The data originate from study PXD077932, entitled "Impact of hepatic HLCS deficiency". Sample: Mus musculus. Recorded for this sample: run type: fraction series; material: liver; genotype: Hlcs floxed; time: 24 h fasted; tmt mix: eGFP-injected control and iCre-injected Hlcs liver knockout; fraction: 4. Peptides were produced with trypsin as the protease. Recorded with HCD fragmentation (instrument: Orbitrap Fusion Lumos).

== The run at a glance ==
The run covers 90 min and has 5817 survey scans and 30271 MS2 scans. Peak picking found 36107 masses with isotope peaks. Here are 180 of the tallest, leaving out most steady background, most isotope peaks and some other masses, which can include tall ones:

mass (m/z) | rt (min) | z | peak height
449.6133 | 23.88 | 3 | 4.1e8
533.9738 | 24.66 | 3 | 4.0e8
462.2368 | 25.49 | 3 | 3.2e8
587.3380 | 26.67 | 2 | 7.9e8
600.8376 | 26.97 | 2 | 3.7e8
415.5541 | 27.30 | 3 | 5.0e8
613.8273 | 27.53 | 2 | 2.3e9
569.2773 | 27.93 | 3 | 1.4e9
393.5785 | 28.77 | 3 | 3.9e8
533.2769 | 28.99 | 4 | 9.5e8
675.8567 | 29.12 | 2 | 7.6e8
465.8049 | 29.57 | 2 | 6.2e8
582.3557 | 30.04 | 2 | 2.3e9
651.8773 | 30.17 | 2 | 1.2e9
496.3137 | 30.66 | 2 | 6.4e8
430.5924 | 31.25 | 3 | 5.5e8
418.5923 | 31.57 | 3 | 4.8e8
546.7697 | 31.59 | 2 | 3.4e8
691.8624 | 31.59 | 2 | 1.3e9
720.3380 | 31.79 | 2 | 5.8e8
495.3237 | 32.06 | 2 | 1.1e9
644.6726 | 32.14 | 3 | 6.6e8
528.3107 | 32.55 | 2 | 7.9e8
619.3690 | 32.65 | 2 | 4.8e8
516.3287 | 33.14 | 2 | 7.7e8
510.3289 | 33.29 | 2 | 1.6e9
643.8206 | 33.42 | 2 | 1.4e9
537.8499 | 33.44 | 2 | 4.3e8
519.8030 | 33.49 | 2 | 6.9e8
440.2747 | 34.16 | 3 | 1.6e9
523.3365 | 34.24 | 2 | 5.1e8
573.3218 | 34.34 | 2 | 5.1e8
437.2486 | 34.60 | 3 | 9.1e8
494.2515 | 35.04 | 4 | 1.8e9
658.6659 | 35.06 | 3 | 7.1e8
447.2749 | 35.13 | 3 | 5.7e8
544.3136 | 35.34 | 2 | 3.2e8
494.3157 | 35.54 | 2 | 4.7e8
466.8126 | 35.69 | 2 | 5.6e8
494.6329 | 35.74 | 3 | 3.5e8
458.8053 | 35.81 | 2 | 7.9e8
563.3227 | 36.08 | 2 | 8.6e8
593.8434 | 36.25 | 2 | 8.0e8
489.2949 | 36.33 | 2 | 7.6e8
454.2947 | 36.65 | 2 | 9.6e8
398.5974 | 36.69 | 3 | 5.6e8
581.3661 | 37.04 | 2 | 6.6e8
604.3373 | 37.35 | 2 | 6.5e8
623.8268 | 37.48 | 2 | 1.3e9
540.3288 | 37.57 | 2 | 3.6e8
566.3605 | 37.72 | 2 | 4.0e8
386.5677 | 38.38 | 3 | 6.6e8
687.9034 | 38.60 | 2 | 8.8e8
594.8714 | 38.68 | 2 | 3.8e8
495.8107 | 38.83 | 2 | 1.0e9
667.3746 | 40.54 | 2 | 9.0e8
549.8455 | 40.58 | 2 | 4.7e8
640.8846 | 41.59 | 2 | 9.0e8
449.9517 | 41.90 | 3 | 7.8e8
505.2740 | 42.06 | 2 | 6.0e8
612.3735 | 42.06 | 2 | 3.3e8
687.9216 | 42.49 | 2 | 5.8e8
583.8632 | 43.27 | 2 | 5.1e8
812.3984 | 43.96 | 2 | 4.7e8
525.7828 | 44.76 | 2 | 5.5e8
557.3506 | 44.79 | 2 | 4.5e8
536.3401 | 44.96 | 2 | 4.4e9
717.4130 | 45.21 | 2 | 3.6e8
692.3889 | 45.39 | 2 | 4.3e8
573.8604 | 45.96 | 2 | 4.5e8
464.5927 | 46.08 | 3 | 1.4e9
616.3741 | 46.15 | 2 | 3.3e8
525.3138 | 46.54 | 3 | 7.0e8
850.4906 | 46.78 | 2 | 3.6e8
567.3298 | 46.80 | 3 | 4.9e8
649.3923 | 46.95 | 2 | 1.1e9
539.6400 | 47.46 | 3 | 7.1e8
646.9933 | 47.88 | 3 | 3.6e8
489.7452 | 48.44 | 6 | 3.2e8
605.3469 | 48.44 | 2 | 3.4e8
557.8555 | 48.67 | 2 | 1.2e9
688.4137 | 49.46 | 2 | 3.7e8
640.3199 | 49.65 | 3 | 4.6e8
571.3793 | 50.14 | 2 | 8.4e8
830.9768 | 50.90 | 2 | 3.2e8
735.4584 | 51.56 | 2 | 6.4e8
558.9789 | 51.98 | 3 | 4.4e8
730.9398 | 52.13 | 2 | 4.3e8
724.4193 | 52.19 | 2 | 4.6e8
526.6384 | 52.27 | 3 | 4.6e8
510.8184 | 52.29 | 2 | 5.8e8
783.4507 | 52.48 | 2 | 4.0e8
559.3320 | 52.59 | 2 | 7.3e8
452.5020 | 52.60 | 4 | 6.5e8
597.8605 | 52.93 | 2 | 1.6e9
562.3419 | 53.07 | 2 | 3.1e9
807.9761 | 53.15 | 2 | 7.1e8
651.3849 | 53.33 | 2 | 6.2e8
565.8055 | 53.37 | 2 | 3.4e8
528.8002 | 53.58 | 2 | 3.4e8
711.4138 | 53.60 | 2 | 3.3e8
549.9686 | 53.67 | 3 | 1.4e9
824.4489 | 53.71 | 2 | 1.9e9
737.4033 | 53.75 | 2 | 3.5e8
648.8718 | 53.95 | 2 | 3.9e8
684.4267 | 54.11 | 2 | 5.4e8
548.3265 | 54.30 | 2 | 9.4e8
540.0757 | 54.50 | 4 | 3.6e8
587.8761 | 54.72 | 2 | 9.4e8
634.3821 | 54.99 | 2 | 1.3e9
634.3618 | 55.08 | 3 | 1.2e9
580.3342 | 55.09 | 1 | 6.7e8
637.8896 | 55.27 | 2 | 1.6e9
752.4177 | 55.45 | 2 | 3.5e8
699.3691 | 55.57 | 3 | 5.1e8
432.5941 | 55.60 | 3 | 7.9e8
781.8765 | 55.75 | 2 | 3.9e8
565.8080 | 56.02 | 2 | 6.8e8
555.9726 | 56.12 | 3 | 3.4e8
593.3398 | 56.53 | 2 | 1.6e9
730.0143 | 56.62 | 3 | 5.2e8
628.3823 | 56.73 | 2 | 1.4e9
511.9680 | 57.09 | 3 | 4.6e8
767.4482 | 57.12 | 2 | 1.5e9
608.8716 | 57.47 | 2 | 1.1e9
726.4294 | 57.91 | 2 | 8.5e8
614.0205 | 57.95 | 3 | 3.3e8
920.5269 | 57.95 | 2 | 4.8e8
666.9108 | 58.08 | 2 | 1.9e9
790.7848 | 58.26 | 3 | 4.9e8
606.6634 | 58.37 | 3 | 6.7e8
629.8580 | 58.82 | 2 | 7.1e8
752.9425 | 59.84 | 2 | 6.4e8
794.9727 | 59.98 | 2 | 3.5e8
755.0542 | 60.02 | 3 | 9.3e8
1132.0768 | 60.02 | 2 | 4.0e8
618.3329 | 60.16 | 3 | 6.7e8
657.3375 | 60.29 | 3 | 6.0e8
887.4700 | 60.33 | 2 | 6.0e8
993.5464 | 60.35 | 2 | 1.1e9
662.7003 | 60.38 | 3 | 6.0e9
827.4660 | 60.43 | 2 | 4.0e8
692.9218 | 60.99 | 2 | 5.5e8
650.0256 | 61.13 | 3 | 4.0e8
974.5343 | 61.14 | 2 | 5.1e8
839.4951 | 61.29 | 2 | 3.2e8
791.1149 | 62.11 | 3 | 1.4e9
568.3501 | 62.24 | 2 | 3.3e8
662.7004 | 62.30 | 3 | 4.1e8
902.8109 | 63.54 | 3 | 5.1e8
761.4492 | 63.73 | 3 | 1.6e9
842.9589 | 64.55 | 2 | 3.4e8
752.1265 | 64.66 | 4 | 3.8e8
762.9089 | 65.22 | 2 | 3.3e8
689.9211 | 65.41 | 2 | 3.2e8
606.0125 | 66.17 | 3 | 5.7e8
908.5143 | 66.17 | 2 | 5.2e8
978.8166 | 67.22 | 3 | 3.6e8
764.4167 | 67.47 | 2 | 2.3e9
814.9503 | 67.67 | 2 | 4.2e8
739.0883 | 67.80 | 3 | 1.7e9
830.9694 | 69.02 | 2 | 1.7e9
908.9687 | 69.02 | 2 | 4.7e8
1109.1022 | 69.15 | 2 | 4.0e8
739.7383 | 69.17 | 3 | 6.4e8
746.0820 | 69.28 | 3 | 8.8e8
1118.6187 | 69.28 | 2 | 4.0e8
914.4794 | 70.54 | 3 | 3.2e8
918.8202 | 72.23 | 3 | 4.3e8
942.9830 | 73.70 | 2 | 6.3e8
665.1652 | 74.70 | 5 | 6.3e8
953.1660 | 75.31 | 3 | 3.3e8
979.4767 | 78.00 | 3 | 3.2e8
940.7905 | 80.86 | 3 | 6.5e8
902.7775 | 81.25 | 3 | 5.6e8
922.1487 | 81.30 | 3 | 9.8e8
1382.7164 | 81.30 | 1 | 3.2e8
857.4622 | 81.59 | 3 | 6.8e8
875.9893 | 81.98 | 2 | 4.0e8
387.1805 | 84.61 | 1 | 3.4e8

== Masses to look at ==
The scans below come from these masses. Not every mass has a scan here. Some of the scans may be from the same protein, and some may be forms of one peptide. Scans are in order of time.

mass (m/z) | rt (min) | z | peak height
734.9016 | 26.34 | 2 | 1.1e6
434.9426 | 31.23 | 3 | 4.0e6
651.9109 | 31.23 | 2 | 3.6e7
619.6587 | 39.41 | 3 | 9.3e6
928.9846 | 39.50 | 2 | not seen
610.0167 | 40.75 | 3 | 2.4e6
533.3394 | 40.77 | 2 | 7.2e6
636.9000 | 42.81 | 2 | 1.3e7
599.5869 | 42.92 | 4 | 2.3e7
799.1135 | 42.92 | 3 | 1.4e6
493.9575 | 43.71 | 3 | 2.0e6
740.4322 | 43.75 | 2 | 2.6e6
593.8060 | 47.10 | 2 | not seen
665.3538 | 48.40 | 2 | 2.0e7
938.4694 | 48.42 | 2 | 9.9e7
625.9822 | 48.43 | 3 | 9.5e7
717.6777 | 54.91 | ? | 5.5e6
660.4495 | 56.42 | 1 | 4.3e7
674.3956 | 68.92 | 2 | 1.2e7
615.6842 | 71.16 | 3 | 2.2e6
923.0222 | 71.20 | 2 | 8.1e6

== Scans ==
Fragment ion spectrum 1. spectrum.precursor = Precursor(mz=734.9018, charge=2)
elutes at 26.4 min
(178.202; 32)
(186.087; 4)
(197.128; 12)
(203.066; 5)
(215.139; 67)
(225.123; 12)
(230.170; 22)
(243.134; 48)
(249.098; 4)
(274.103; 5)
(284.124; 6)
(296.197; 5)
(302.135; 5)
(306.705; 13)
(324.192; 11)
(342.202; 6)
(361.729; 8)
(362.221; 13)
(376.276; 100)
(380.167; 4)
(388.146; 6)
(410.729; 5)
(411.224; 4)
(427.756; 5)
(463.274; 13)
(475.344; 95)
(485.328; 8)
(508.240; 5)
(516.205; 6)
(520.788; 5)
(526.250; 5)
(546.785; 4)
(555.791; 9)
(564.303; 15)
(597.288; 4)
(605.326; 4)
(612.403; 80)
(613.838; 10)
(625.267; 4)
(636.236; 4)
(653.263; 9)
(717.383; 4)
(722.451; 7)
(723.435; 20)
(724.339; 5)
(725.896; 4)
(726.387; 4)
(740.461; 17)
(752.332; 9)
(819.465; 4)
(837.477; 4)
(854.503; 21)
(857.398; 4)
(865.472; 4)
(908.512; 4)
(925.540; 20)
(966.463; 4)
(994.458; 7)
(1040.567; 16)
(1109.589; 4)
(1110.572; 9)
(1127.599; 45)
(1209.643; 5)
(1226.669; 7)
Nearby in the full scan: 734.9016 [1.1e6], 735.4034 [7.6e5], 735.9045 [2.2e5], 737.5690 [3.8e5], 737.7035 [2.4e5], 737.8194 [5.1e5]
Peptide: ELVSDANQHVK[TMT6plex] (firm, 99%)
Fragment ions:
(178.202; 32) [none]
(186.087; 4) [int AN]
(197.128; 12) [none]
(203.066; 5) [int SD]
(215.139; 67) [a2]
(225.123; 12) [b2-H2O]
(230.170; 22) [whole tag]
(243.134; 48) [b2]
(249.098; 4) [none]
(274.103; 5) [int SDA]
(284.124; 6) [int VSD-H2O]
(296.197; 5) [none]
(302.135; 5) [int VSD]
(306.705; 13) [none]
(324.192; 11) [b3-H2O]
(342.202; 6) [b3]
(361.729; 8) [none]
(362.221; 13) [none]
(376.276; 100) [y1]
(380.167; 4) [int NQH]
(388.146; 6) [int SDAN]
(410.729; 5) [none]
(411.224; 4) [b4-H2O]
(427.756; 5) [y5²⁺]
(463.274; 13) [y6²⁺]
(475.344; 95) [y2]
(485.328; 8) [none]
(508.240; 5) [none]
(516.205; 6) [none]
(520.788; 5) [y7²⁺]
(526.250; 5) [b5-H2O]
(546.785; 4) [none]
(555.791; 9) [y8-NH3²⁺]
(564.303; 15) [y8²⁺]
(597.288; 4) [b6-H2O]
(605.326; 4) [y9-NH3²⁺]
(612.403; 80) [y3]
(613.838; 10) [y9²⁺]
(625.267; 4) [none]
(636.236; 4) [none]
(653.263; 9) [none]
(717.383; 4) [none]
(722.451; 7) [y4-H2O]
(723.435; 20) [y4-NH3]
(724.339; 5) [none]
(725.896; 4) [prec-H2O²⁺]
(726.387; 4) [prec-NH3²⁺]
(740.461; 17) [y4]
(752.332; 9) [none]
(819.465; 4) [none]
(837.477; 4) [y5-NH3]
(854.503; 21) [y5]
(857.398; 4) [b8]
(865.472; 4) [none]
(908.512; 4) [y6-NH3]
(925.540; 20) [y6]
(966.463; 4) [a9]
(994.458; 7) [b9]
(1040.567; 16) [y7]
(1109.589; 4) [y8-H2O]
(1110.572; 9) [y8-NH3]
(1127.599; 45) [y8]
(1209.643; 5) [y9-NH3]
(1226.669; 7) [y9]

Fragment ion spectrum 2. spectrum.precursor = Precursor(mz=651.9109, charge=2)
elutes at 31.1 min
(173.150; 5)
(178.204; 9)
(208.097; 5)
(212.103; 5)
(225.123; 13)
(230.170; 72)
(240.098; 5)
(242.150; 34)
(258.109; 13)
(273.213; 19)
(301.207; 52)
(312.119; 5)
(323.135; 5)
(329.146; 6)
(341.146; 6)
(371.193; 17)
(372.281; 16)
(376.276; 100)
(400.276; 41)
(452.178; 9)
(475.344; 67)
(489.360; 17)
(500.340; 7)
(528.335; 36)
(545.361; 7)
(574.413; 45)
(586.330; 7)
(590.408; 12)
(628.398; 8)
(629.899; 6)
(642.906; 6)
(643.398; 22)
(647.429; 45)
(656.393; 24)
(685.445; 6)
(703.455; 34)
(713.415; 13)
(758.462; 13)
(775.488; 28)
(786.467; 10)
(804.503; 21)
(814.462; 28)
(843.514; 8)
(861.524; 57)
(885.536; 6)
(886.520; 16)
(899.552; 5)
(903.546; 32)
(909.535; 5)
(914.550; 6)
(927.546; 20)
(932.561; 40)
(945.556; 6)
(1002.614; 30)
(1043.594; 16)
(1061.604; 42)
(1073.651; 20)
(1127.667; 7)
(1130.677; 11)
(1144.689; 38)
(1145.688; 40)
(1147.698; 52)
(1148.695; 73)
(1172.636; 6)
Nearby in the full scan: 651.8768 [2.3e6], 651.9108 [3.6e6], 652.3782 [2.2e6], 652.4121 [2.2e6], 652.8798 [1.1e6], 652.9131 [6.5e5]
Peptide: [TMT6plex]-AVQQGTIK[TMT6plex] (firm, 99%)
Fragment ions:
(173.150; 5) [none]
(178.204; 9) [none]
(208.097; 5) [none]
(212.103; 5) [none]
(225.123; 13) [none]
(230.170; 72) [whole tag]
(240.098; 5) [none]
(242.150; 34) [none]
(258.109; 13) [none]
(273.213; 19) [a1]
(301.207; 52) [b1]
(312.119; 5) [none]
(323.135; 5) [none]
(329.146; 6) [none]
(341.146; 6) [none]
(371.193; 17) [none]
(372.281; 16) [a2]
(376.276; 100) [y1]
(400.276; 41) [b2]
(452.178; 9) [none]
(475.344; 67) [none]
(489.360; 17) [y2]
(500.340; 7) [a3]
(528.335; 36) [b3]
(545.361; 7) [none]
(574.413; 45) [none]
(586.330; 7) [none]
(590.408; 12) [y3]
(628.398; 8) [a4]
(629.899; 6) [none]
(642.906; 6) [prec-H2O²⁺]
(643.398; 22) [prec-NH3²⁺]
(647.429; 45) [y4]
(656.393; 24) [b4]
(685.445; 6) [none]
(703.455; 34) [none]
(713.415; 13) [b5]
(758.462; 13) [y5-NH3]
(775.488; 28) [y5]
(786.467; 10) [a6]
(804.503; 21) [none]
(814.462; 28) [b6]
(843.514; 8) [none]
(861.524; 57) [none]
(885.536; 6) [y6-H2O]
(886.520; 16) [y6-NH3]
(899.552; 5) [a7]
(903.546; 32) [y6]
(909.535; 5) [b7-H2O]
(914.550; 6) [none]
(927.546; 20) [b7]
(932.561; 40) [none]
(945.556; 6) [none]
(1002.614; 30) [y7]
(1043.594; 16) [none]
(1061.604; 42) [none]
(1073.651; 20) [none]
(1127.667; 7) [none]
(1130.677; 11) [none]
(1144.689; 38) [none]
(1145.688; 40) [none]
(1147.698; 52) [none]
(1148.695; 73) [none]
(1172.636; 6) [none]

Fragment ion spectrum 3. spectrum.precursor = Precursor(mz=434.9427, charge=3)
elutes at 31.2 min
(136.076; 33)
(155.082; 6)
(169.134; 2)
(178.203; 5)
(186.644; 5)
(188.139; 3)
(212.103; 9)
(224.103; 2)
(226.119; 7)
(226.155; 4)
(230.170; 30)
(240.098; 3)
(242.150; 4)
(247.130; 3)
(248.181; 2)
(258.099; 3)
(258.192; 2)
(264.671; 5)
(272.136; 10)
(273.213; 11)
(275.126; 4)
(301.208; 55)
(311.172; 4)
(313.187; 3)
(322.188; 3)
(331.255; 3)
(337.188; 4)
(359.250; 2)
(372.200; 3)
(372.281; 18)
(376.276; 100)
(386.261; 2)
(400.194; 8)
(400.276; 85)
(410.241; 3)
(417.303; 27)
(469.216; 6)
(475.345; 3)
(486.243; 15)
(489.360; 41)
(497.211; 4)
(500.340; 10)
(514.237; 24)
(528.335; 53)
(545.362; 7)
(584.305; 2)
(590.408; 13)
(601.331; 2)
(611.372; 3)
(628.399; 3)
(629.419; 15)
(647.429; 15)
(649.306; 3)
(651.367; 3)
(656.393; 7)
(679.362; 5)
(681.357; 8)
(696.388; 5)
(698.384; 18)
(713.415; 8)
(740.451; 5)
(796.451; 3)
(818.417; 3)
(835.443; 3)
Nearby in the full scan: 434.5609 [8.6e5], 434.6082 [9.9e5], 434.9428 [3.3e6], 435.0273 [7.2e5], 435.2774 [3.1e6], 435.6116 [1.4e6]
The same neutral mass as scan 2, at another charge and at about the same time. Recurring here: scan 2's b2, b3, b4, b5, y1, y2, y3 and y4.
Peptide: [TMT6plex]-AVQQGTIK[TMT6plex] (firm, 99%)
Fragment ions:
(136.076; 33) [none]
(155.082; 6) [none]
(169.134; 2) [none]
(178.203; 5) [none]
(186.644; 5) [none]
(188.139; 3) [none]
(212.103; 9) [none]
(224.103; 2) [none]
(226.119; 7) [none]
(226.155; 4) [none]
(230.170; 30) [whole tag]
(240.098; 3) [none]
(242.150; 4) [none]
(247.130; 3) [none]
(248.181; 2) [none]
(258.099; 3) [none]
(258.192; 2) [none]
(264.671; 5) [none]
(272.136; 10) [none]
(273.213; 11) [a1]
(275.126; 4) [none]
(301.208; 55) [b1]
(311.172; 4) [none]
(313.187; 3) [none]
(322.188; 3) [none]
(331.255; 3) [none]
(337.188; 4) [none]
(359.250; 2) [y1-NH3]
(372.200; 3) [none]
(372.281; 18) [a2]
(376.276; 100) [y1]
(386.261; 2) [none]
(400.194; 8) [none]
(400.276; 85) [b2]
(410.241; 3) [none]
(417.303; 27) [none]
(469.216; 6) [none]
(475.345; 3) [none]
(486.243; 15) [none]
(489.360; 41) [y2]
(497.211; 4) [none]
(500.340; 10) [a3]
(514.237; 24) [none]
(528.335; 53) [b3]
(545.362; 7) [none]
(584.305; 2) [none]
(590.408; 13) [y3]
(601.331; 2) [none]
(611.372; 3) [none]
(628.399; 3) [a4]
(629.419; 15) [y4-H2O]
(647.429; 15) [y4]
(649.306; 3) [none]
(651.367; 3) [none]
(656.393; 7) [b4]
(679.362; 5) [none]
(681.357; 8) [none]
(696.388; 5) [b5-NH3]
(698.384; 18) [none]
(713.415; 8) [b5]
(740.451; 5) [none]
(796.451; 3) [b6-H2O]
(818.417; 3) [none]
(835.443; 3) [none]

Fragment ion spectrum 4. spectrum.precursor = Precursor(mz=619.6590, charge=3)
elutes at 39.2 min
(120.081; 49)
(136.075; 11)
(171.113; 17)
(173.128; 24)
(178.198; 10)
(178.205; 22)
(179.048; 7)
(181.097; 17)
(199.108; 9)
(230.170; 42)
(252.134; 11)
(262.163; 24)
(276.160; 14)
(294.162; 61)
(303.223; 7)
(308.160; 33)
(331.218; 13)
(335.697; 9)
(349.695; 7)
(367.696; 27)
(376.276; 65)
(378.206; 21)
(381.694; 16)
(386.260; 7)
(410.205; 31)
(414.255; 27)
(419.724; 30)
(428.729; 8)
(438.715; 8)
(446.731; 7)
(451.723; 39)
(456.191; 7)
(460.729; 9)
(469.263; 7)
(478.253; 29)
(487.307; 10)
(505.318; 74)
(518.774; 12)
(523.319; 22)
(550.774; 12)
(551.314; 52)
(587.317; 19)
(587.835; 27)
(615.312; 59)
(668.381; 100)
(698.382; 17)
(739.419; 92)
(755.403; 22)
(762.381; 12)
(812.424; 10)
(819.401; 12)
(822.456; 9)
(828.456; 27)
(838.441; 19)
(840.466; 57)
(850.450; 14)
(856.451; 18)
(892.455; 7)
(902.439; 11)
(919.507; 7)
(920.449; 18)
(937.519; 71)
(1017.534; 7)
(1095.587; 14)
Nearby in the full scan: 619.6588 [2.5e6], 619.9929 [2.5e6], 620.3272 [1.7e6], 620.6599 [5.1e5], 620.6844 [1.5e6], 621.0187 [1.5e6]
Peptide: [TMT6plex]-TM[Oxidation]HFGTPTAYEK[TMT6plex] (firm, 99%)
Fragment ions:
(120.081; 49) [immonium F]
(136.075; 11) [immonium Y]
(171.113; 17) [int TP-CO]
(173.128; 24) [none]
(178.198; 10) [none]
(178.205; 22) [none]
(179.048; 7) [none]
(181.097; 17) [int TP-H2O]
(199.108; 9) [int TP]
(230.170; 42) [whole tag]
(252.134; 11) [none]
(262.163; 24) [none]
(276.160; 14) [none]
(294.162; 61) [none]
(303.223; 7) [a1]
(308.160; 33) [b3²⁺]
(331.218; 13) [b1]
(335.697; 9) [none]
(349.695; 7) [none]
(367.696; 27) [none]
(376.276; 65) [y1]
(378.206; 21) [none]
(381.694; 16) [b4²⁺]
(386.260; 7) [none]
(410.205; 31) [b5²⁺]
(414.255; 27) [b2-CH4SO]
(419.724; 30) [none]
(428.729; 8) [none]
(438.715; 8) [none]
(446.731; 7) [none]
(451.723; 39) [b6-H2O²⁺]
(456.191; 7) [none]
(460.729; 9) [b6²⁺]
(469.263; 7) [y6²⁺]
(478.253; 29) [b2]
(487.307; 10) [y2-H2O]
(505.318; 74) [y2]
(518.774; 12) [none]
(523.319; 22) [none]
(550.774; 12) [b8-H2O²⁺]
(551.314; 52) [b3-CH4SO]
(587.317; 19) [a3]
(587.835; 27) [none]
(615.312; 59) [b3]
(668.381; 100) [y3]
(698.382; 17) [b4-CH4SO]
(739.419; 92) [y4]
(755.403; 22) [b5-CH4SO]
(762.381; 12) [b4]
(812.424; 10) [none]
(819.401; 12) [b5]
(822.456; 9) [y5-H2O]
(828.456; 27) [none]
(838.441; 19) [none]
(840.466; 57) [y5]
(850.450; 14) [none]
(856.451; 18) [b6-CH4SO]
(892.455; 7) [a6]
(902.439; 11) [b6-H2O]
(919.507; 7) [y6-H2O]
(920.449; 18) [b6]
(937.519; 71) [y6]
(1017.534; 7) [none]
(1095.587; 14) [y8]

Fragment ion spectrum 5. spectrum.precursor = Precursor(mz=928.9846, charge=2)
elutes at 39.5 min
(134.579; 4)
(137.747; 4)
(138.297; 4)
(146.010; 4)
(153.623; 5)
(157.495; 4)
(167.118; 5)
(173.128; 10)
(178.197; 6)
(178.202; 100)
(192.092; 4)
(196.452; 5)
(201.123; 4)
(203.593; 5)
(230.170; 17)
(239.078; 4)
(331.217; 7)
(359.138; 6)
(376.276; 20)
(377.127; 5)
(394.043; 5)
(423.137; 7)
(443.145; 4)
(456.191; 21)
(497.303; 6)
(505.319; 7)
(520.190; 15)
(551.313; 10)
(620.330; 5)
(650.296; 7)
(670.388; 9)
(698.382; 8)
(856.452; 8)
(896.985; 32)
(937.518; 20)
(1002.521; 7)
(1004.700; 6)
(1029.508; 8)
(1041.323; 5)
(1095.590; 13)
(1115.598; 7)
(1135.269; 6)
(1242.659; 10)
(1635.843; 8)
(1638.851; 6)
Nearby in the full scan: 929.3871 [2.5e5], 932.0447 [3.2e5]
The same neutral mass as scan 4, in a different charge state and at about the same time. The peaks in common include scan 4's b1, y1, y2, y6 and y8.
Peptide: [TMT6plex]-TM[Oxidation]HFGTPTAYEK[TMT6plex] (firm, 99%)
Fragment ions:
(134.579; 4) [none]
(137.747; 4) [none]
(138.297; 4) [none]
(146.010; 4) [none]
(153.623; 5) [none]
(157.495; 4) [none]
(167.118; 5) [none]
(173.128; 10) [none]
(178.197; 6) [none]
(178.202; 100) [none]
(192.092; 4) [none]
(196.452; 5) [none]
(201.123; 4) [none]
(203.593; 5) [none]
(230.170; 17) [whole tag]
(239.078; 4) [none]
(331.217; 7) [b1]
(359.138; 6) [none]
(376.276; 20) [y1]
(377.127; 5) [none]
(394.043; 5) [none]
(423.137; 7) [none]
(443.145; 4) [none]
(456.191; 21) [none]
(497.303; 6) [none]
(505.319; 7) [y2]
(520.190; 15) [none]
(551.313; 10) [b3-CH4SO]
(620.330; 5) [none]
(650.296; 7) [none]
(670.388; 9) [none]
(698.382; 8) [b4-CH4SO]
(856.452; 8) [b6-CH4SO]
(896.985; 32) [prec-CH4SO²⁺]
(937.518; 20) [y6]
(1002.521; 7) [none]
(1004.700; 6) [none]
(1029.508; 8) [none]
(1041.323; 5) [none]
(1095.590; 13) [y8]
(1115.598; 7) [none]
(1135.269; 6) [none]
(1242.659; 10) [y9]
(1635.843; 8) [none]
(1638.851; 6) [none]

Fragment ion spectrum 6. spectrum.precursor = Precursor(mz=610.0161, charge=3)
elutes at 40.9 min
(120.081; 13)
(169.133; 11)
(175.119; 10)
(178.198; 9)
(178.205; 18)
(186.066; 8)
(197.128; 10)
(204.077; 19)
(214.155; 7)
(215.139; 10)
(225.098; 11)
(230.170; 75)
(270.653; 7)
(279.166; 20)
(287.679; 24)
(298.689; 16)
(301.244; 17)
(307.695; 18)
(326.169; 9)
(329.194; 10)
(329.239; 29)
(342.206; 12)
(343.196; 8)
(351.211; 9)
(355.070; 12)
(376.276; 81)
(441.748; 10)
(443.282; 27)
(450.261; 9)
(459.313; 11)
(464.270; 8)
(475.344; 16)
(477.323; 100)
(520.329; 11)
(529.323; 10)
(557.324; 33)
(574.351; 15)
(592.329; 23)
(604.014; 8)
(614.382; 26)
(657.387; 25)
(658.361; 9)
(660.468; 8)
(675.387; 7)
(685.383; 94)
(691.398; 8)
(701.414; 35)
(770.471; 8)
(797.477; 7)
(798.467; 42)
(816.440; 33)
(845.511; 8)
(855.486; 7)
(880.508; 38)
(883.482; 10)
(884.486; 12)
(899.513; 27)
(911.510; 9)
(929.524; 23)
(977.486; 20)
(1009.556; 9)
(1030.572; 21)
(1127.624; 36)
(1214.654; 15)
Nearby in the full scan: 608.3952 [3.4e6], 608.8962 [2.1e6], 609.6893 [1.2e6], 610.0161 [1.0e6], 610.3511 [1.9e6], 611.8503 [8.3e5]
Peptide: [TMT6plex]-VNNQLTLDSHTK[TMT6plex] (firm, 99%)
Fragment ions:
(120.081; 13) [none]
(169.133; 11) [none]
(175.119; 10) [none]
(178.198; 9) [none]
(178.205; 18) [none]
(186.066; 8) [none]
(197.128; 10) [int LT-H2O]
(204.077; 19) [none]
(214.155; 7) [none]
(215.139; 10) [int LT]
(225.098; 11) [int SH]
(230.170; 75) [whole tag]
(270.653; 7) [none]
(279.166; 20) [none]
(287.679; 24) [none]
(298.689; 16) [y3-H2O²⁺]
(301.244; 17) [a1]
(307.695; 18) [y3²⁺]
(326.169; 9) [none]
(329.194; 10) [none]
(329.239; 29) [b1]
(342.206; 12) [y4-H2O²⁺]
(343.196; 8) [int QLT]
(351.211; 9) [y4²⁺]
(355.070; 12) [none]
(376.276; 81) [y1]
(441.748; 10) [none]
(443.282; 27) [b2]
(450.261; 9) [none]
(459.313; 11) [y2-H2O]
(464.270; 8) [none]
(475.344; 16) [none]
(477.323; 100) [y2]
(520.329; 11) [none]
(529.323; 10) [none]
(557.324; 33) [b3]
(574.351; 15) [none]
(592.329; 23) [none]
(604.014; 8) [prec-H2O³⁺]
(614.382; 26) [y3]
(657.387; 25) [a4]
(658.361; 9) [none]
(660.468; 8) [none]
(675.387; 7) [none]
(685.383; 94) [b4]
(691.398; 8) [none]
(701.414; 35) [y4]
(770.471; 8) [a5]
(797.477; 7) [none]
(798.467; 42) [b5]
(816.440; 33) [y5]
(845.511; 8) [none]
(855.486; 7) [none]
(880.508; 38) [none]
(883.482; 10) [none]
(884.486; 12) [none]
(899.513; 27) [b6]
(911.510; 9) [y6-H2O]
(929.524; 23) [y6]
(977.486; 20) [none]
(1009.556; 9) [none]
(1030.572; 21) [y7]
(1127.624; 36) [b8]
(1214.654; 15) [b9]

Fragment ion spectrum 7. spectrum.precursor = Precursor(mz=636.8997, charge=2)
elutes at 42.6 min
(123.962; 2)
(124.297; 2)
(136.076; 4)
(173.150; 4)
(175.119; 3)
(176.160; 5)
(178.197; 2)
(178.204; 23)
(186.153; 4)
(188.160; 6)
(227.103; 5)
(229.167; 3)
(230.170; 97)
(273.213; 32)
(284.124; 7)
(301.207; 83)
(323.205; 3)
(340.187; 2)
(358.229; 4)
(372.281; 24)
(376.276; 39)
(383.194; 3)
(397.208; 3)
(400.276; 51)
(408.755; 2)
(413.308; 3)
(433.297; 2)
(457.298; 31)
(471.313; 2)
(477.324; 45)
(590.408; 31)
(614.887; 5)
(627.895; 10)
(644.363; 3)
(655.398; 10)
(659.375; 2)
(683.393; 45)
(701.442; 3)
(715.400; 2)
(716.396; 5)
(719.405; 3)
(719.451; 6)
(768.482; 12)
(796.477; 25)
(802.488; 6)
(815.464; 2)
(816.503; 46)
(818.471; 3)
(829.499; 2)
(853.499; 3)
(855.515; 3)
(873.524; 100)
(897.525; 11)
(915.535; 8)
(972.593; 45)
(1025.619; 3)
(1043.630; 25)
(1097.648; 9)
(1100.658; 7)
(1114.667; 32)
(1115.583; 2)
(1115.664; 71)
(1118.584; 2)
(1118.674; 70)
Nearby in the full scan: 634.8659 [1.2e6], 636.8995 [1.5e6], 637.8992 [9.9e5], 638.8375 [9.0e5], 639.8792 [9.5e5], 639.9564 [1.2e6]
Peptide: [TMT6plex]-AVGPEITK[TMT6plex] (firm, 99%)
Fragment ions:
(123.962; 2) [none]
(124.297; 2) [none]
(136.076; 4) [none]
(173.150; 4) [none]
(175.119; 3) [none]
(176.160; 5) [none]
(178.197; 2) [none]
(178.204; 23) [none]
(186.153; 4) [none]
(188.160; 6) [none]
(227.103; 5) [int PE]
(229.167; 3) [none]
(230.170; 97) [whole tag]
(273.213; 32) [a1]
(284.124; 7) [int GPE]
(301.207; 83) [b1]
(323.205; 3) [none]
(340.187; 2) [int PEI]
(358.229; 4) [none]
(372.281; 24) [a2]
(376.276; 39) [y1]
(383.194; 3) [int VGPE]
(397.208; 3) [int GPEI]
(400.276; 51) [b2]
(408.755; 2) [y5²⁺]
(413.308; 3) [none]
(433.297; 2) [none]
(457.298; 31) [b3]
(471.313; 2) [none]
(477.324; 45) [y2]
(590.408; 31) [y3]
(614.887; 5) [none]
(627.895; 10) [prec-H2O²⁺]
(644.363; 3) [none]
(655.398; 10) [a5]
(659.375; 2) [none]
(683.393; 45) [b5]
(701.442; 3) [y4-H2O]
(715.400; 2) [none]
(716.396; 5) [none]
(719.405; 3) [none]
(719.451; 6) [y4]
(768.482; 12) [a6]
(796.477; 25) [b6]
(802.488; 6) [none]
(815.464; 2) [none]
(816.503; 46) [y5]
(818.471; 3) [none]
(829.499; 2) [none]
(853.499; 3) [none]
(855.515; 3) [y6-H2O]
(873.524; 100) [y6]
(897.525; 11) [b7]
(915.535; 8) [none]
(972.593; 45) [y7]
(1025.619; 3) [none]
(1043.630; 25) [none]
(1097.648; 9) [none]
(1100.658; 7) [none]
(1114.667; 32) [none]
(1115.583; 2) [none]
(1115.664; 71) [none]
(1118.584; 2) [none]
(1118.674; 70) [none]

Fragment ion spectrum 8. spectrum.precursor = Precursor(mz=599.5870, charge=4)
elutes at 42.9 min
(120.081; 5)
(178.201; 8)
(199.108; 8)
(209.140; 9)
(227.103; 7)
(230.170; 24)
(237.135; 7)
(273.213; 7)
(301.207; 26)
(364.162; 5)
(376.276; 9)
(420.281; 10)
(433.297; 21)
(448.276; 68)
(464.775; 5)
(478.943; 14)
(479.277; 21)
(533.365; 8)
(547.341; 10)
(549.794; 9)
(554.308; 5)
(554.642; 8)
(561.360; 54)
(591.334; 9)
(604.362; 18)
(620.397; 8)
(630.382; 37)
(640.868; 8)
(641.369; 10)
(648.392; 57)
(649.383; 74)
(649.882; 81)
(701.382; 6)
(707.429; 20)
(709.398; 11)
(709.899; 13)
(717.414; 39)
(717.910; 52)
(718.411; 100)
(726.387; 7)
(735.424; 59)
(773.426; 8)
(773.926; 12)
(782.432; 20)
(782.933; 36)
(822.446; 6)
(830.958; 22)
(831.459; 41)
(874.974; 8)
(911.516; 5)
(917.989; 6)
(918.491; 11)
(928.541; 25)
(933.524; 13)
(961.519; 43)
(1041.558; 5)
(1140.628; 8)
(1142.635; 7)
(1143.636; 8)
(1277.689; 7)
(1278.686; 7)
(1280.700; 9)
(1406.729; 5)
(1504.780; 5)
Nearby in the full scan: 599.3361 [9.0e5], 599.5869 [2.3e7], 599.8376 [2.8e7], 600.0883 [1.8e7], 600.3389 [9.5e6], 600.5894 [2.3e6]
Peptide: [TMT6plex]-AFLSSPEHVNRPINGNGK[TMT6plex] (firm, 99%)
Fragment ions:
(120.081; 5) [immonium F]
(178.201; 8) [none]
(199.108; 8) [int PE-CO]
(209.140; 9) [int HV-CO]
(227.103; 7) [int PE]
(230.170; 24) [whole tag]
(237.135; 7) [int HV]
(273.213; 7) [a1]
(301.207; 26) [b1]
(364.162; 5) [int PEH]
(376.276; 9) [y1]
(420.281; 10) [a2]
(433.297; 21) [y2]
(448.276; 68) [b2]
(464.775; 5) [y7²⁺]
(478.943; 14) [y11³⁺]
(479.277; 21) [y11³⁺ 13C]
(533.365; 8) [a3]
(547.341; 10) [y3]
(549.794; 9) [b8²⁺]
(554.308; 5) [y13³⁺]
(554.642; 8) [y13³⁺ 13C]
(561.360; 54) [b3]
(591.334; 9) [y9-NH3²⁺]
(604.362; 18) [y4]
(620.397; 8) [a4]
(630.382; 37) [b4-H2O]
(640.868; 8) [y10-NH3²⁺]
(641.369; 10) [y10-NH3²⁺ 13C]
(648.392; 57) [b4]
(649.383; 74) [y10²⁺]
(649.882; 81) [y10²⁺ 13C]
(701.382; 6) [y5-NH3]
(707.429; 20) [a5]
(709.398; 11) [y11-NH3²⁺]
(709.899; 13) [y11-NH3²⁺ 13C]
(717.414; 39) [b5-H2O]
(717.910; 52) [y11²⁺]
(718.411; 100) [y5]
(726.387; 7) [none]
(735.424; 59) [b5]
(773.426; 8) [y12-H2O²⁺]
(773.926; 12) [b12-H2O²⁺]
(782.432; 20) [y12²⁺]
(782.933; 36) [b12²⁺]
(822.446; 6) [y13-NH3²⁺]
(830.958; 22) [y13²⁺]
(831.459; 41) [y13²⁺ 13C]
(874.974; 8) [none]
(911.516; 5) [y7-NH3]
(917.989; 6) [y15²⁺]
(918.491; 11) [y15²⁺ 13C]
(928.541; 25) [y7]
(933.524; 13) [a7]
(961.519; 43) [b7]
(1041.558; 5) [none]
(1140.628; 8) [none]
(1142.635; 7) [none]
(1143.636; 8) [none]
(1277.689; 7) [none]
(1278.686; 7) [none]
(1280.700; 9) [none]
(1406.729; 5) [none]
(1504.780; 5) [none]

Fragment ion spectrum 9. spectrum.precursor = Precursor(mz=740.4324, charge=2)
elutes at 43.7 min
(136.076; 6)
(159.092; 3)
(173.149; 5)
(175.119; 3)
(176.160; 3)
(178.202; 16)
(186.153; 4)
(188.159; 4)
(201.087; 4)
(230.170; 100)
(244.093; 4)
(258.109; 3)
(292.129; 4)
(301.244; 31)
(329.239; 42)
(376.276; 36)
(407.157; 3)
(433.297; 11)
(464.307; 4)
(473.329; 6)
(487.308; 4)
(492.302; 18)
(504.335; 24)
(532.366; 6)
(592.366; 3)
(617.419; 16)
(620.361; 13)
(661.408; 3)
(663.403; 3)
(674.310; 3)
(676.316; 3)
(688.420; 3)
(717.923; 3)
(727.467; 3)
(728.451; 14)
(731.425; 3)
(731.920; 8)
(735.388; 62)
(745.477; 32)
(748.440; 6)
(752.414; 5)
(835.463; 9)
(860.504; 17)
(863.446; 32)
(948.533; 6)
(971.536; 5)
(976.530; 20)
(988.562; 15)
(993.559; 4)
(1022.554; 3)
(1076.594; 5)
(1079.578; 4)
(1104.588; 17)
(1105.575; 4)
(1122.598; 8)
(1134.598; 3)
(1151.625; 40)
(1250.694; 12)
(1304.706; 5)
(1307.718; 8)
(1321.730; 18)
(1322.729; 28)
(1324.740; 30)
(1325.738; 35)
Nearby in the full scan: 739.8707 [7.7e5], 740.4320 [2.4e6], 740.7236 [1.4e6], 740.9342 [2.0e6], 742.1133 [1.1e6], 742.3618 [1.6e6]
Peptide: [TMT6plex]-VYQDQLQK[TMT6plex] (firm, 99%)
Fragment ions:
(136.076; 6) [immonium Y]
(159.092; 3) [none]
(173.149; 5) [none]
(175.119; 3) [none]
(176.160; 3) [none]
(178.202; 16) [none]
(186.153; 4) [none]
(188.159; 4) [none]
(201.087; 4) [none]
(230.170; 100) [whole tag]
(244.093; 4) [int QD]
(258.109; 3) [none]
(292.129; 4) [int YQ]
(301.244; 31) [a1]
(329.239; 42) [b1]
(376.276; 36) [y1]
(407.157; 3) [int YQD]
(433.297; 11) [none]
(464.307; 4) [a2]
(473.329; 6) [none]
(487.308; 4) [y2-NH3]
(492.302; 18) [b2]
(504.335; 24) [y2]
(532.366; 6) [none]
(592.366; 3) [a3]
(617.419; 16) [y3]
(620.361; 13) [b3]
(661.408; 3) [none]
(663.403; 3) [none]
(674.310; 3) [none]
(676.316; 3) [none]
(688.420; 3) [none]
(717.923; 3) [none]
(727.467; 3) [y4-H2O]
(728.451; 14) [y4-NH3]
(731.425; 3) [prec-H2O²⁺]
(731.920; 8) [prec-NH3²⁺]
(735.388; 62) [b4]
(745.477; 32) [y4]
(748.440; 6) [none]
(752.414; 5) [none]
(835.463; 9) [none]
(860.504; 17) [y5]
(863.446; 32) [b5]
(948.533; 6) [a6]
(971.536; 5) [y6-NH3]
(976.530; 20) [b6]
(988.562; 15) [y6]
(993.559; 4) [none]
(1022.554; 3) [none]
(1076.594; 5) [a7]
(1079.578; 4) [none]
(1104.588; 17) [b7]
(1105.575; 4) [none]
(1122.598; 8) [none]
(1134.598; 3) [y7-NH3]
(1151.625; 40) [y7]
(1250.694; 12) [none]
(1304.706; 5) [none]
(1307.718; 8) [none]
(1321.730; 18) [none]
(1322.729; 28) [none]
(1324.740; 30) [none]
(1325.738; 35) [none]

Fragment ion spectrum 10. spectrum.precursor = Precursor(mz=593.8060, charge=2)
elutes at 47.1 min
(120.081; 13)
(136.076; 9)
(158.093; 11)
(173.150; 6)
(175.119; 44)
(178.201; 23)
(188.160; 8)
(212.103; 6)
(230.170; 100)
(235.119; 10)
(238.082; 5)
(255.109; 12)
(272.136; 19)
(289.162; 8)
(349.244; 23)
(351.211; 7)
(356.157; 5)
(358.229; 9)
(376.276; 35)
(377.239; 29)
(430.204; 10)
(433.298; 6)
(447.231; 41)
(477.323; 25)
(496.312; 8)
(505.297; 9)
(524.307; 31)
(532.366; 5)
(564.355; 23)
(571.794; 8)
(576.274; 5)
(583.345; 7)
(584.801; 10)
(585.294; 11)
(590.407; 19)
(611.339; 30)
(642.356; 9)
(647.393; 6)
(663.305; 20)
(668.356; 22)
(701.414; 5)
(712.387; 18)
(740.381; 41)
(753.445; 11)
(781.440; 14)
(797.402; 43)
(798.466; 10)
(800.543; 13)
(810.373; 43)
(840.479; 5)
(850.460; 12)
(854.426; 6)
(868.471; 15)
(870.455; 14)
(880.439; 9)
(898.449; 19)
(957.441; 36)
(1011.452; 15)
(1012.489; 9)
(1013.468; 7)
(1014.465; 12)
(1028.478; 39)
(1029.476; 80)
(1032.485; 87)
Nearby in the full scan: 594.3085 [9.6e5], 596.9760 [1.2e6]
Peptide: [TMT6plex]-FFSEGTNR (firm, 99%)
Fragment ions:
(120.081; 13) [immonium F]
(136.076; 9) [none]
(158.093; 11) [y1-NH3]
(173.150; 6) [none]
(175.119; 44) [y1]
(178.201; 23) [none]
(188.160; 8) [none]
(212.103; 6) [none]
(230.170; 100) [whole tag]
(235.119; 10) [none]
(238.082; 5) [none]
(255.109; 12) [none]
(272.136; 19) [y2-NH3]
(289.162; 8) [y2]
(349.244; 23) [a1]
(351.211; 7) [none]
(356.157; 5) [none]
(358.229; 9) [none]
(376.276; 35) [none]
(377.239; 29) [b1]
(430.204; 10) [y4-NH3]
(433.298; 6) [none]
(447.231; 41) [y4]
(477.323; 25) [none]
(496.312; 8) [a2]
(505.297; 9) [none]
(524.307; 31) [b2]
(532.366; 5) [none]
(564.355; 23) [none]
(571.794; 8) [none]
(576.274; 5) [y5]
(583.345; 7) [a3]
(584.801; 10) [prec-H2O²⁺]
(585.294; 11) [prec-NH3²⁺]
(590.407; 19) [none]
(611.339; 30) [b3]
(642.356; 9) [none]
(647.393; 6) [none]
(663.305; 20) [y6]
(668.356; 22) [none]
(701.414; 5) [none]
(712.387; 18) [a4]
(740.381; 41) [b4]
(753.445; 11) [none]
(781.440; 14) [none]
(797.402; 43) [b5]
(798.466; 10) [none]
(800.543; 13) [none]
(810.373; 43) [y7]
(840.479; 5) [none]
(850.460; 12) [none]
(854.426; 6) [none]
(868.471; 15) [none]
(870.455; 14) [a6]
(880.439; 9) [b6-H2O]
(898.449; 19) [b6]
(957.441; 36) [none]
(1011.452; 15) [none]
(1012.489; 9) [b7]
(1013.468; 7) [none]
(1014.465; 12) [none]
(1028.478; 39) [none]
(1029.476; 80) [none]
(1032.485; 87) [none]

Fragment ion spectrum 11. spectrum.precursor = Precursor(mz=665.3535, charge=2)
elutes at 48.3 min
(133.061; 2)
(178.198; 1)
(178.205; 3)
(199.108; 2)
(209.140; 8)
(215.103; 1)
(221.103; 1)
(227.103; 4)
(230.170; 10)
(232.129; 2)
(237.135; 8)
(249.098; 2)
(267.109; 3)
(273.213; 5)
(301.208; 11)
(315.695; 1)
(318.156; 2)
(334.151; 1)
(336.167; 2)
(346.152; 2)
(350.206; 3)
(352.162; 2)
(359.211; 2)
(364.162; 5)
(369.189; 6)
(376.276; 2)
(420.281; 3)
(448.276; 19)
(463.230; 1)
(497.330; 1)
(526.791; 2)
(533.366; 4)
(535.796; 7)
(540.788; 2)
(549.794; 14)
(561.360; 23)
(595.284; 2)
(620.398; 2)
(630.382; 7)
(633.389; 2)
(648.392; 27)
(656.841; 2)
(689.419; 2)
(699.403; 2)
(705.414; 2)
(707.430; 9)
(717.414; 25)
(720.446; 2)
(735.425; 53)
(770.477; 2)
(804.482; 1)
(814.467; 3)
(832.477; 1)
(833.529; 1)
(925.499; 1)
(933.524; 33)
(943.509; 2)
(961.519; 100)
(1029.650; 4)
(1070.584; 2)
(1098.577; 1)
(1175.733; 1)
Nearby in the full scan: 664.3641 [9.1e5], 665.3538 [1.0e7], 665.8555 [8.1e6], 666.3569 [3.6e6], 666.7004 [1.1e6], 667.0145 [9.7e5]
Against scan 8, this peptide measures about 1065.63 Da lighter. Recurring here: scan 8's b1, b2, b3, b4, b5, b7 and b8²⁺.
Peptide: [TMT6plex]-AFLSSPEHVN (firm, 99%)
Fragment ions:
(133.061; 2) [y1]
(178.198; 1) [none]
(178.205; 3) [none]
(199.108; 2) [int PE-CO]
(209.140; 8) [int HV-CO]
(215.103; 1) [y2-NH3]
(221.103; 1) [none]
(227.103; 4) [int PE]
(230.170; 10) [whole tag]
(232.129; 2) [y2]
(237.135; 8) [int HV]
(249.098; 2) [int EH-H2O]
(267.109; 3) [int EH]
(273.213; 5) [a1]
(301.208; 11) [b1]
(315.695; 1) [none]
(318.156; 2) [none]
(334.151; 1) [none]
(336.167; 2) [none]
(346.152; 2) [int PEH-H2O]
(350.206; 3) [none]
(352.162; 2) [y3-NH3]
(359.211; 2) [none]
(364.162; 5) [int PEH]
(369.189; 6) [y3]
(376.276; 2) [none]
(420.281; 3) [a2]
(448.276; 19) [b2]
(463.230; 1) [int PEHV]
(497.330; 1) [none]
(526.791; 2) [none]
(533.366; 4) [a3]
(535.796; 7) [none]
(540.788; 2) [b8-H2O²⁺]
(549.794; 14) [b8²⁺]
(561.360; 23) [b3]
(595.284; 2) [y5]
(620.398; 2) [a4]
(630.382; 7) [b4-H2O]
(633.389; 2) [none]
(648.392; 27) [b4]
(656.841; 2) [prec-NH3²⁺]
(689.419; 2) [none]
(699.403; 2) [none]
(705.414; 2) [none]
(707.430; 9) [a5]
(717.414; 25) [b5-H2O]
(720.446; 2) [none]
(735.425; 53) [b5]
(770.477; 2) [none]
(804.482; 1) [a6]
(814.467; 3) [b6-H2O]
(832.477; 1) [b6]
(833.529; 1) [none]
(925.499; 1) [none]
(933.524; 33) [a7]
(943.509; 2) [b7-H2O]
(961.519; 100) [b7]
(1029.650; 4) [none]
(1070.584; 2) [a8]
(1098.577; 1) [b8]
(1175.733; 1) [none]

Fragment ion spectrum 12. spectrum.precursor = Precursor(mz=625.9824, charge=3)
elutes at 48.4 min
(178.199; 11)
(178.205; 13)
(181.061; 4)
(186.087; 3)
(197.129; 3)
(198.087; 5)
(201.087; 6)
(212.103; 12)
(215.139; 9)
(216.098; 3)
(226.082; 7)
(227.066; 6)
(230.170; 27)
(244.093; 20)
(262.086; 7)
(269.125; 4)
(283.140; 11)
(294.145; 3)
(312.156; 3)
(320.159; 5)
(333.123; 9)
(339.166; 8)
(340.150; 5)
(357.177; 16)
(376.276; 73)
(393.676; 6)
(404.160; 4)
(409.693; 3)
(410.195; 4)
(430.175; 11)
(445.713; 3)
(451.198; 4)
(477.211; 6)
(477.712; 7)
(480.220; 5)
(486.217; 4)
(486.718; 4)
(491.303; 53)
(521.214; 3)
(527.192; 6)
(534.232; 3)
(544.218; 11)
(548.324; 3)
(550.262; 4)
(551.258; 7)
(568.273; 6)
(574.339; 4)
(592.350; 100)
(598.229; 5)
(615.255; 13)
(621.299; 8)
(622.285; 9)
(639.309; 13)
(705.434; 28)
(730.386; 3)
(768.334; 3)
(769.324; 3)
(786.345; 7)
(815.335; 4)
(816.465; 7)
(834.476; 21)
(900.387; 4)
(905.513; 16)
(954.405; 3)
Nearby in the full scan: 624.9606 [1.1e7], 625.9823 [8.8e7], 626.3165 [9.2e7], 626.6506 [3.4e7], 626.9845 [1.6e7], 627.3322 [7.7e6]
Peptide: QDLPNAM[Oxidation]NAAEITDK[TMT6plex] (firm, 99%)
Fragment ions:
(178.199; 11) [none]
(178.205; 13) [none]
(181.061; 4) [none]
(186.087; 3) [int NA]
(197.129; 3) [int IT-H2O]
(198.087; 5) [none]
(201.087; 6) [int AE]
(212.103; 12) [int PN]
(215.139; 9) [int IT]
(216.098; 3) [a2]
(226.082; 7) [b2-H2O]
(227.066; 6) [b2-NH3]
(230.170; 27) [whole tag]
(244.093; 20) [b2]
(262.086; 7) [int M[Oxidation]N]
(269.125; 4) [none]
(283.140; 11) [int PNA]
(294.145; 3) [none]
(312.156; 3) [none]
(320.159; 5) [none]
(333.123; 9) [int NAM[Oxidation]]
(339.166; 8) [b3-H2O]
(340.150; 5) [b3-NH3]
(357.177; 16) [b3]
(376.276; 73) [y1]
(393.676; 6) [none]
(404.160; 4) [int AM[Oxidation]NA]
(409.693; 3) [none]
(410.195; 4) [none]
(430.175; 11) [int PNAM[Oxidation]]
(445.713; 3) [none]
(451.198; 4) [none]
(477.211; 6) [none]
(477.712; 7) [none]
(480.220; 5) [none]
(486.217; 4) [none]
(486.718; 4) [none]
(491.303; 53) [y2]
(521.214; 3) [none]
(527.192; 6) [none]
(534.232; 3) [none]
(544.218; 11) [int PNAM[Oxidation]N]
(548.324; 3) [none]
(550.262; 4) [b5-H2O]
(551.258; 7) [none]
(568.273; 6) [b5]
(574.339; 4) [y3-H2O]
(592.350; 100) [y3]
(598.229; 5) [none]
(615.255; 13) [int PNAM[Oxidation]NA]
(621.299; 8) [b6-H2O]
(622.285; 9) [b6-NH3]
(639.309; 13) [b6]
(705.434; 28) [y4]
(730.386; 3) [none]
(768.334; 3) [b7-H2O]
(769.324; 3) [b7-NH3]
(786.345; 7) [b7]
(815.335; 4) [none]
(816.465; 7) [y5-H2O]
(834.476; 21) [y5]
(900.387; 4) [b8]
(905.513; 16) [y6]
(954.405; 3) [b9-NH3]

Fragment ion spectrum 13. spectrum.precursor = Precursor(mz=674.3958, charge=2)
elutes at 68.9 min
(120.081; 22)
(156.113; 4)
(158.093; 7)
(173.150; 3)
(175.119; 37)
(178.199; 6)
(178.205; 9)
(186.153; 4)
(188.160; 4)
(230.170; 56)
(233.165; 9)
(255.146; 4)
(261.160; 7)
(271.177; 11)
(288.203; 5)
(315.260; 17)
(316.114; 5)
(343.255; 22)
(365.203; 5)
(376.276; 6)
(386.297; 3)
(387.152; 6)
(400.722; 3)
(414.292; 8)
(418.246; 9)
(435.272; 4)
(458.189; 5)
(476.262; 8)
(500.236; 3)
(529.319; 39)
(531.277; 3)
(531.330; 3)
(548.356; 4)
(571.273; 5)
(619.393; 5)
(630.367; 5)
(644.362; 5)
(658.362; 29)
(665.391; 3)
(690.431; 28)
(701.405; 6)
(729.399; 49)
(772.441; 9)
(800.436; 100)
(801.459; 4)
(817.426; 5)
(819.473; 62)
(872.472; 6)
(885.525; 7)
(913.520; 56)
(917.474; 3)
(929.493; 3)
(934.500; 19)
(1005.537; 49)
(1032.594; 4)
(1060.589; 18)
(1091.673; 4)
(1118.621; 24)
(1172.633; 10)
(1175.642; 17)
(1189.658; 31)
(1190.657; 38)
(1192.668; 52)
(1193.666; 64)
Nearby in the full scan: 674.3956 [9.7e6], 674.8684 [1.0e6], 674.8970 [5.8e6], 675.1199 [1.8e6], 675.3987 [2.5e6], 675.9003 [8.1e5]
Peptide: [TMT6plex]-LADEAALFLR (firm, 99%)
Fragment ions:
(120.081; 22) [immonium F]
(156.113; 4) [none]
(158.093; 7) [y1-NH3]
(173.150; 3) [none]
(175.119; 37) [y1]
(178.199; 6) [none]
(178.205; 9) [none]
(186.153; 4) [none]
(188.160; 4) [none]
(230.170; 56) [whole tag]
(233.165; 9) [int LF-CO]
(255.146; 4) [none]
(261.160; 7) [int LF]
(271.177; 11) [y2-NH3]
(288.203; 5) [y2]
(315.260; 17) [a1]
(316.114; 5) [int ADE]
(343.255; 22) [b1]
(365.203; 5) [none]
(376.276; 6) [none]
(386.297; 3) [a2]
(387.152; 6) [int ADEA]
(400.722; 3) [none]
(414.292; 8) [b2]
(418.246; 9) [y3-NH3]
(435.272; 4) [y3]
(458.189; 5) [none]
(476.262; 8) [none]
(500.236; 3) [none]
(529.319; 39) [b3]
(531.277; 3) [none]
(531.330; 3) [y4-NH3]
(548.356; 4) [y4]
(571.273; 5) [none]
(619.393; 5) [y5]
(630.367; 5) [a4]
(644.362; 5) [none]
(658.362; 29) [b4]
(665.391; 3) [prec-H2O²⁺]
(690.431; 28) [y6]
(701.405; 6) [a5]
(729.399; 49) [b5]
(772.441; 9) [a6]
(800.436; 100) [b6]
(801.459; 4) [y7-H2O]
(817.426; 5) [none]
(819.473; 62) [y7]
(872.472; 6) [none]
(885.525; 7) [a7]
(913.520; 56) [b7]
(917.474; 3) [y8-NH3]
(929.493; 3) [none]
(934.500; 19) [y8]
(1005.537; 49) [y9]
(1032.594; 4) [a8]
(1060.589; 18) [b8]
(1091.673; 4) [none]
(1118.621; 24) [none]
(1172.633; 10) [none]
(1175.642; 17) [none]
(1189.658; 31) [none]
(1190.657; 38) [none]
(1192.668; 52) [none]
(1193.666; 64) [none]

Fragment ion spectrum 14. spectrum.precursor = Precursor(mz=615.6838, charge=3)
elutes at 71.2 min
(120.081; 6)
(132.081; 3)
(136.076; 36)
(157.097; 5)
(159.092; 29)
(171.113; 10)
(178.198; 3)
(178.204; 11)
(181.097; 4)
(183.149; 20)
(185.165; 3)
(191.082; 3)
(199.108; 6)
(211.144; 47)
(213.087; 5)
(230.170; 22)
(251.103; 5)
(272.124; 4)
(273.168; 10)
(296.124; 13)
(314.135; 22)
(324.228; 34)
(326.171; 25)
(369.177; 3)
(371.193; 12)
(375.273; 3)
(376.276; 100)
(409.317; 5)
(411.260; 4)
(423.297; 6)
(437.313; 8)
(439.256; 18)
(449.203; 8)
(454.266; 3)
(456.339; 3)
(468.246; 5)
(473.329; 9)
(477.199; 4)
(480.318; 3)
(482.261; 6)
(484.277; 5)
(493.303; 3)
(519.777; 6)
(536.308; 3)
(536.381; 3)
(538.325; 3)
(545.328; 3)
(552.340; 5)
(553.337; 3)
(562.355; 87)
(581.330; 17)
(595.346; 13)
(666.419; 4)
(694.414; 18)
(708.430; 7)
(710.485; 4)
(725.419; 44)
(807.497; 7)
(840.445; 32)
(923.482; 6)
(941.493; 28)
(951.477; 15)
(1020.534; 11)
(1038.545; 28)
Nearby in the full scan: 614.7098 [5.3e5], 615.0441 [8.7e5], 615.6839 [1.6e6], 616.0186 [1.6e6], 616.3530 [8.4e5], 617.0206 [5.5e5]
Peptide: VGVDPLIIPTDYWK[TMT6plex] (firm, 99%)
Fragment ions:
(120.081; 6) [none]
(132.081; 3) [none]
(136.076; 36) [immonium Y]
(157.097; 5) [b2]
(159.092; 29) [immonium W]
(171.113; 10) [int PT-CO]
(178.198; 3) [none]
(178.204; 11) [none]
(181.097; 4) [int PT-H2O]
(183.149; 20) [int PL-CO]
(185.165; 3) [none]
(191.082; 3) [none]
(199.108; 6) [int PT]
(211.144; 47) [int PL]
(213.087; 5) [int DP]
(230.170; 22) [whole tag]
(251.103; 5) [none]
(272.124; 4) [int GVD]
(273.168; 10) [y2-NH3²⁺]
(296.124; 13) [int PTD-H2O]
(314.135; 22) [int PTD]
(324.228; 34) [int PLI]
(326.171; 25) [int DPL]
(369.177; 3) [int GVDP]
(371.193; 12) [b4]
(375.273; 3) [none]
(376.276; 100) [y1]
(409.317; 5) [none]
(411.260; 4) [none]
(423.297; 6) [none]
(437.313; 8) [int PLII]
(439.256; 18) [int DPLI]
(449.203; 8) [none]
(454.266; 3) [none]
(456.339; 3) [none]
(468.246; 5) [b5]
(473.329; 9) [none]
(477.199; 4) [int PTDY]
(480.318; 3) [none]
(482.261; 6) [none]
(484.277; 5) [none]
(493.303; 3) [none]
(519.777; 6) [y6²⁺]
(536.308; 3) [none]
(536.381; 3) [none]
(538.325; 3) [none]
(545.328; 3) [y2-NH3]
(552.340; 5) [none]
(553.337; 3) [a6]
(562.355; 87) [y2]
(581.330; 17) [b6]
(595.346; 13) [none]
(666.419; 4) [a7]
(694.414; 18) [b7]
(708.430; 7) [none]
(710.485; 4) [none]
(725.419; 44) [y3]
(807.497; 7) [b8]
(840.445; 32) [y4]
(923.482; 6) [y5-H2O]
(941.493; 28) [y5]
(951.477; 15) [none]
(1020.534; 11) [y6-H2O]
(1038.545; 28) [y6]

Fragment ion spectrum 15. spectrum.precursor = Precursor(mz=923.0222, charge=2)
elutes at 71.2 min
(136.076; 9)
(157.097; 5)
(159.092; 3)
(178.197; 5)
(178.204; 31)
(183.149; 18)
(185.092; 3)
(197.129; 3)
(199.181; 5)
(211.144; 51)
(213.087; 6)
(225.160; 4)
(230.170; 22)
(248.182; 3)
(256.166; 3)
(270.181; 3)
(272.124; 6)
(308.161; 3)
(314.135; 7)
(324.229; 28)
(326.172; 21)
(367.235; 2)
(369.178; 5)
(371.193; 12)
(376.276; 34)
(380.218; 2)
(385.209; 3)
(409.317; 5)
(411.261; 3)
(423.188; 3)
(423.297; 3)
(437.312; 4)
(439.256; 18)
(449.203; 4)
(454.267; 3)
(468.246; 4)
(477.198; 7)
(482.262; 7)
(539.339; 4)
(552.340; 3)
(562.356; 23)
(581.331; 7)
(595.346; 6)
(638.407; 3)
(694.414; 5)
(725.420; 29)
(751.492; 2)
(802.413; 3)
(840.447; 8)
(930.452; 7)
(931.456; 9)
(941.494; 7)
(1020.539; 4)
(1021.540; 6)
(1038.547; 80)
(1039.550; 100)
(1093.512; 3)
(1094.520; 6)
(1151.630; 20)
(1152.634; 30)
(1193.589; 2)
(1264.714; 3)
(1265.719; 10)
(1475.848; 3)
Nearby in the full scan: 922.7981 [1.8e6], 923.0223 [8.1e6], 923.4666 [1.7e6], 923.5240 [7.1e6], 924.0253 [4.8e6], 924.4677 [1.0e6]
The same neutral mass as scan 14, at another charge and at about the same time. Shared peaks include scan 14's b6, b7, y1, y2, y3, y4, y5 and y6.
Peptide: VGVDPLIIPTDYWK[TMT6plex] (firm, 99%)
Fragment ions:
(136.076; 9) [immonium Y]
(157.097; 5) [b2]
(159.092; 3) [immonium W]
(178.197; 5) [none]
(178.204; 31) [none]
(183.149; 18) [none]
(185.092; 3) [none]
(197.129; 3) [none]
(199.181; 5) [none]
(211.144; 51) [none]
(213.087; 6) [none]
(225.160; 4) [none]
(230.170; 22) [whole tag]
(248.182; 3) [none]
(256.166; 3) [b3]
(270.181; 3) [none]
(272.124; 6) [int GVD]
(308.161; 3) [none]
(314.135; 7) [int PTD]
(324.229; 28) [int PLI]
(326.172; 21) [int DPL]
(367.235; 2) [none]
(369.178; 5) [int GVDP]
(371.193; 12) [b4]
(376.276; 34) [y1]
(380.218; 2) [none]
(385.209; 3) [none]
(409.317; 5) [none]
(411.261; 3) [none]
(423.188; 3) [none]
(423.297; 3) [none]
(437.312; 4) [int PLII]
(439.256; 18) [int DPLI]
(449.203; 4) [none]
(454.267; 3) [none]
(468.246; 4) [b5]
(477.198; 7) [int PTDY]
(482.262; 7) [none]
(539.339; 4) [none]
(552.340; 3) [none]
(562.356; 23) [y2]
(581.331; 7) [b6]
(595.346; 6) [none]
(638.407; 3) [none]
(694.414; 5) [b7]
(725.420; 29) [y3]
(751.492; 2) [none]
(802.413; 3) [none]
(840.447; 8) [y4]
(930.452; 7) [none]
(931.456; 9) [none]
(941.494; 7) [y5]
(1020.539; 4) [y6-H2O]
(1021.540; 6) [none]
(1038.547; 80) [y6]
(1039.550; 100) [y6 13C]
(1093.512; 3) [none]
(1094.520; 6) [none]
(1151.630; 20) [y7]
(1152.634; 30) [none]
(1193.589; 2) [none]
(1264.714; 3) [y8]
(1265.719; 10) [none]
(1475.848; 3) [none]

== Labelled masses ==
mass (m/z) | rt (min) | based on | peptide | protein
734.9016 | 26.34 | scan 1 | ELVSDANQHVK[TMT6plex] | Ppp2r1a
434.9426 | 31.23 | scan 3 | [TMT6plex]-AVQQGTIK[TMT6plex] | Scpep1
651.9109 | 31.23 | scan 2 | [TMT6plex]-AVQQGTIK[TMT6plex] | Scpep1
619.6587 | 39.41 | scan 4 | [TMT6plex]-TM[Oxidation]HFGTPTAYEK[TMT6plex] | Xpnpep1
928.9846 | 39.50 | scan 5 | [TMT6plex]-TM[Oxidation]HFGTPTAYEK[TMT6plex] | Xpnpep1
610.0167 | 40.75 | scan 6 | [TMT6plex]-VNNQLTLDSHTK[TMT6plex] | Apob
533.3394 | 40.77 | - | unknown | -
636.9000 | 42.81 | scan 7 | [TMT6plex]-AVGPEITK[TMT6plex] | Ppp2r1a
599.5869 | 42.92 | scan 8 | [TMT6plex]-AFLSSPEHVNRPINGNGK[TMT6plex] | Gstp1 (or a close relative)
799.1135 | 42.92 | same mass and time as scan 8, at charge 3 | [TMT6plex]-AFLSSPEHVNRPINGNGK[TMT6plex] | Gstp1 (or a close relative)
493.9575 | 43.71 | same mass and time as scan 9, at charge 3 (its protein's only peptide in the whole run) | [TMT6plex]-VYQDQLQK[TMT6plex] | Tor1b (rests on one peptide)
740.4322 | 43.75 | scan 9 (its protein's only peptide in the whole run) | [TMT6plex]-VYQDQLQK[TMT6plex] | Tor1b (rests on one peptide)
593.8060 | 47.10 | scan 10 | [TMT6plex]-FFSEGTNR | Apob
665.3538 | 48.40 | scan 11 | [TMT6plex]-AFLSSPEHVN | Gstp1 (or a close relative)
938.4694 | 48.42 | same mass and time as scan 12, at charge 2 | QDLPNAM[Oxidation]NAAEITDK[TMT6plex] | Arf1 (or a close relative)
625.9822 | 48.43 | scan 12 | QDLPNAM[Oxidation]NAAEITDK[TMT6plex] | Arf1 (or a close relative)
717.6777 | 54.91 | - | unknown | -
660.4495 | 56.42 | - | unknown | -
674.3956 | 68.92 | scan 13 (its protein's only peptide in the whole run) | [TMT6plex]-LADEAALFLR | Sts (rests on one peptide)
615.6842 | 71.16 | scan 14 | VGVDPLIIPTDYWK[TMT6plex] | Xpnpep1
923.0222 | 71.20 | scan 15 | VGVDPLIIPTDYWK[TMT6plex] | Xpnpep1

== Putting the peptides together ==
- Scans 1 and 7: 2 peptides of Serine/threonine-protein phosphatase 2A 65 kDa regulatory subunit A alpha isoform (Ppp2r1a, Q76MZ3). These scans cover residues 273-280 and 332-342 of its 589 residues.
- Scans 4, 5, 14 and 15: 2 peptides of Xaa-Pro aminopeptidase 1 (Xpnpep1, Q6P1B1). These scans cover residues 117-130 and 430-441 of its 623 residues.
- Scans 6 and 10: 2 peptides of Apolipoprotein B-100 (Apob, E9Q414). These scans cover residues 298-305 and 2871-2882 of its 4505 residues.
- Scans 8 and 11: 2 peptides of Glutathione S-transferase P 1 (Gstp1, P19157). These scans cover residues 192-209 of its 210 residues. Each could also come from a close relative.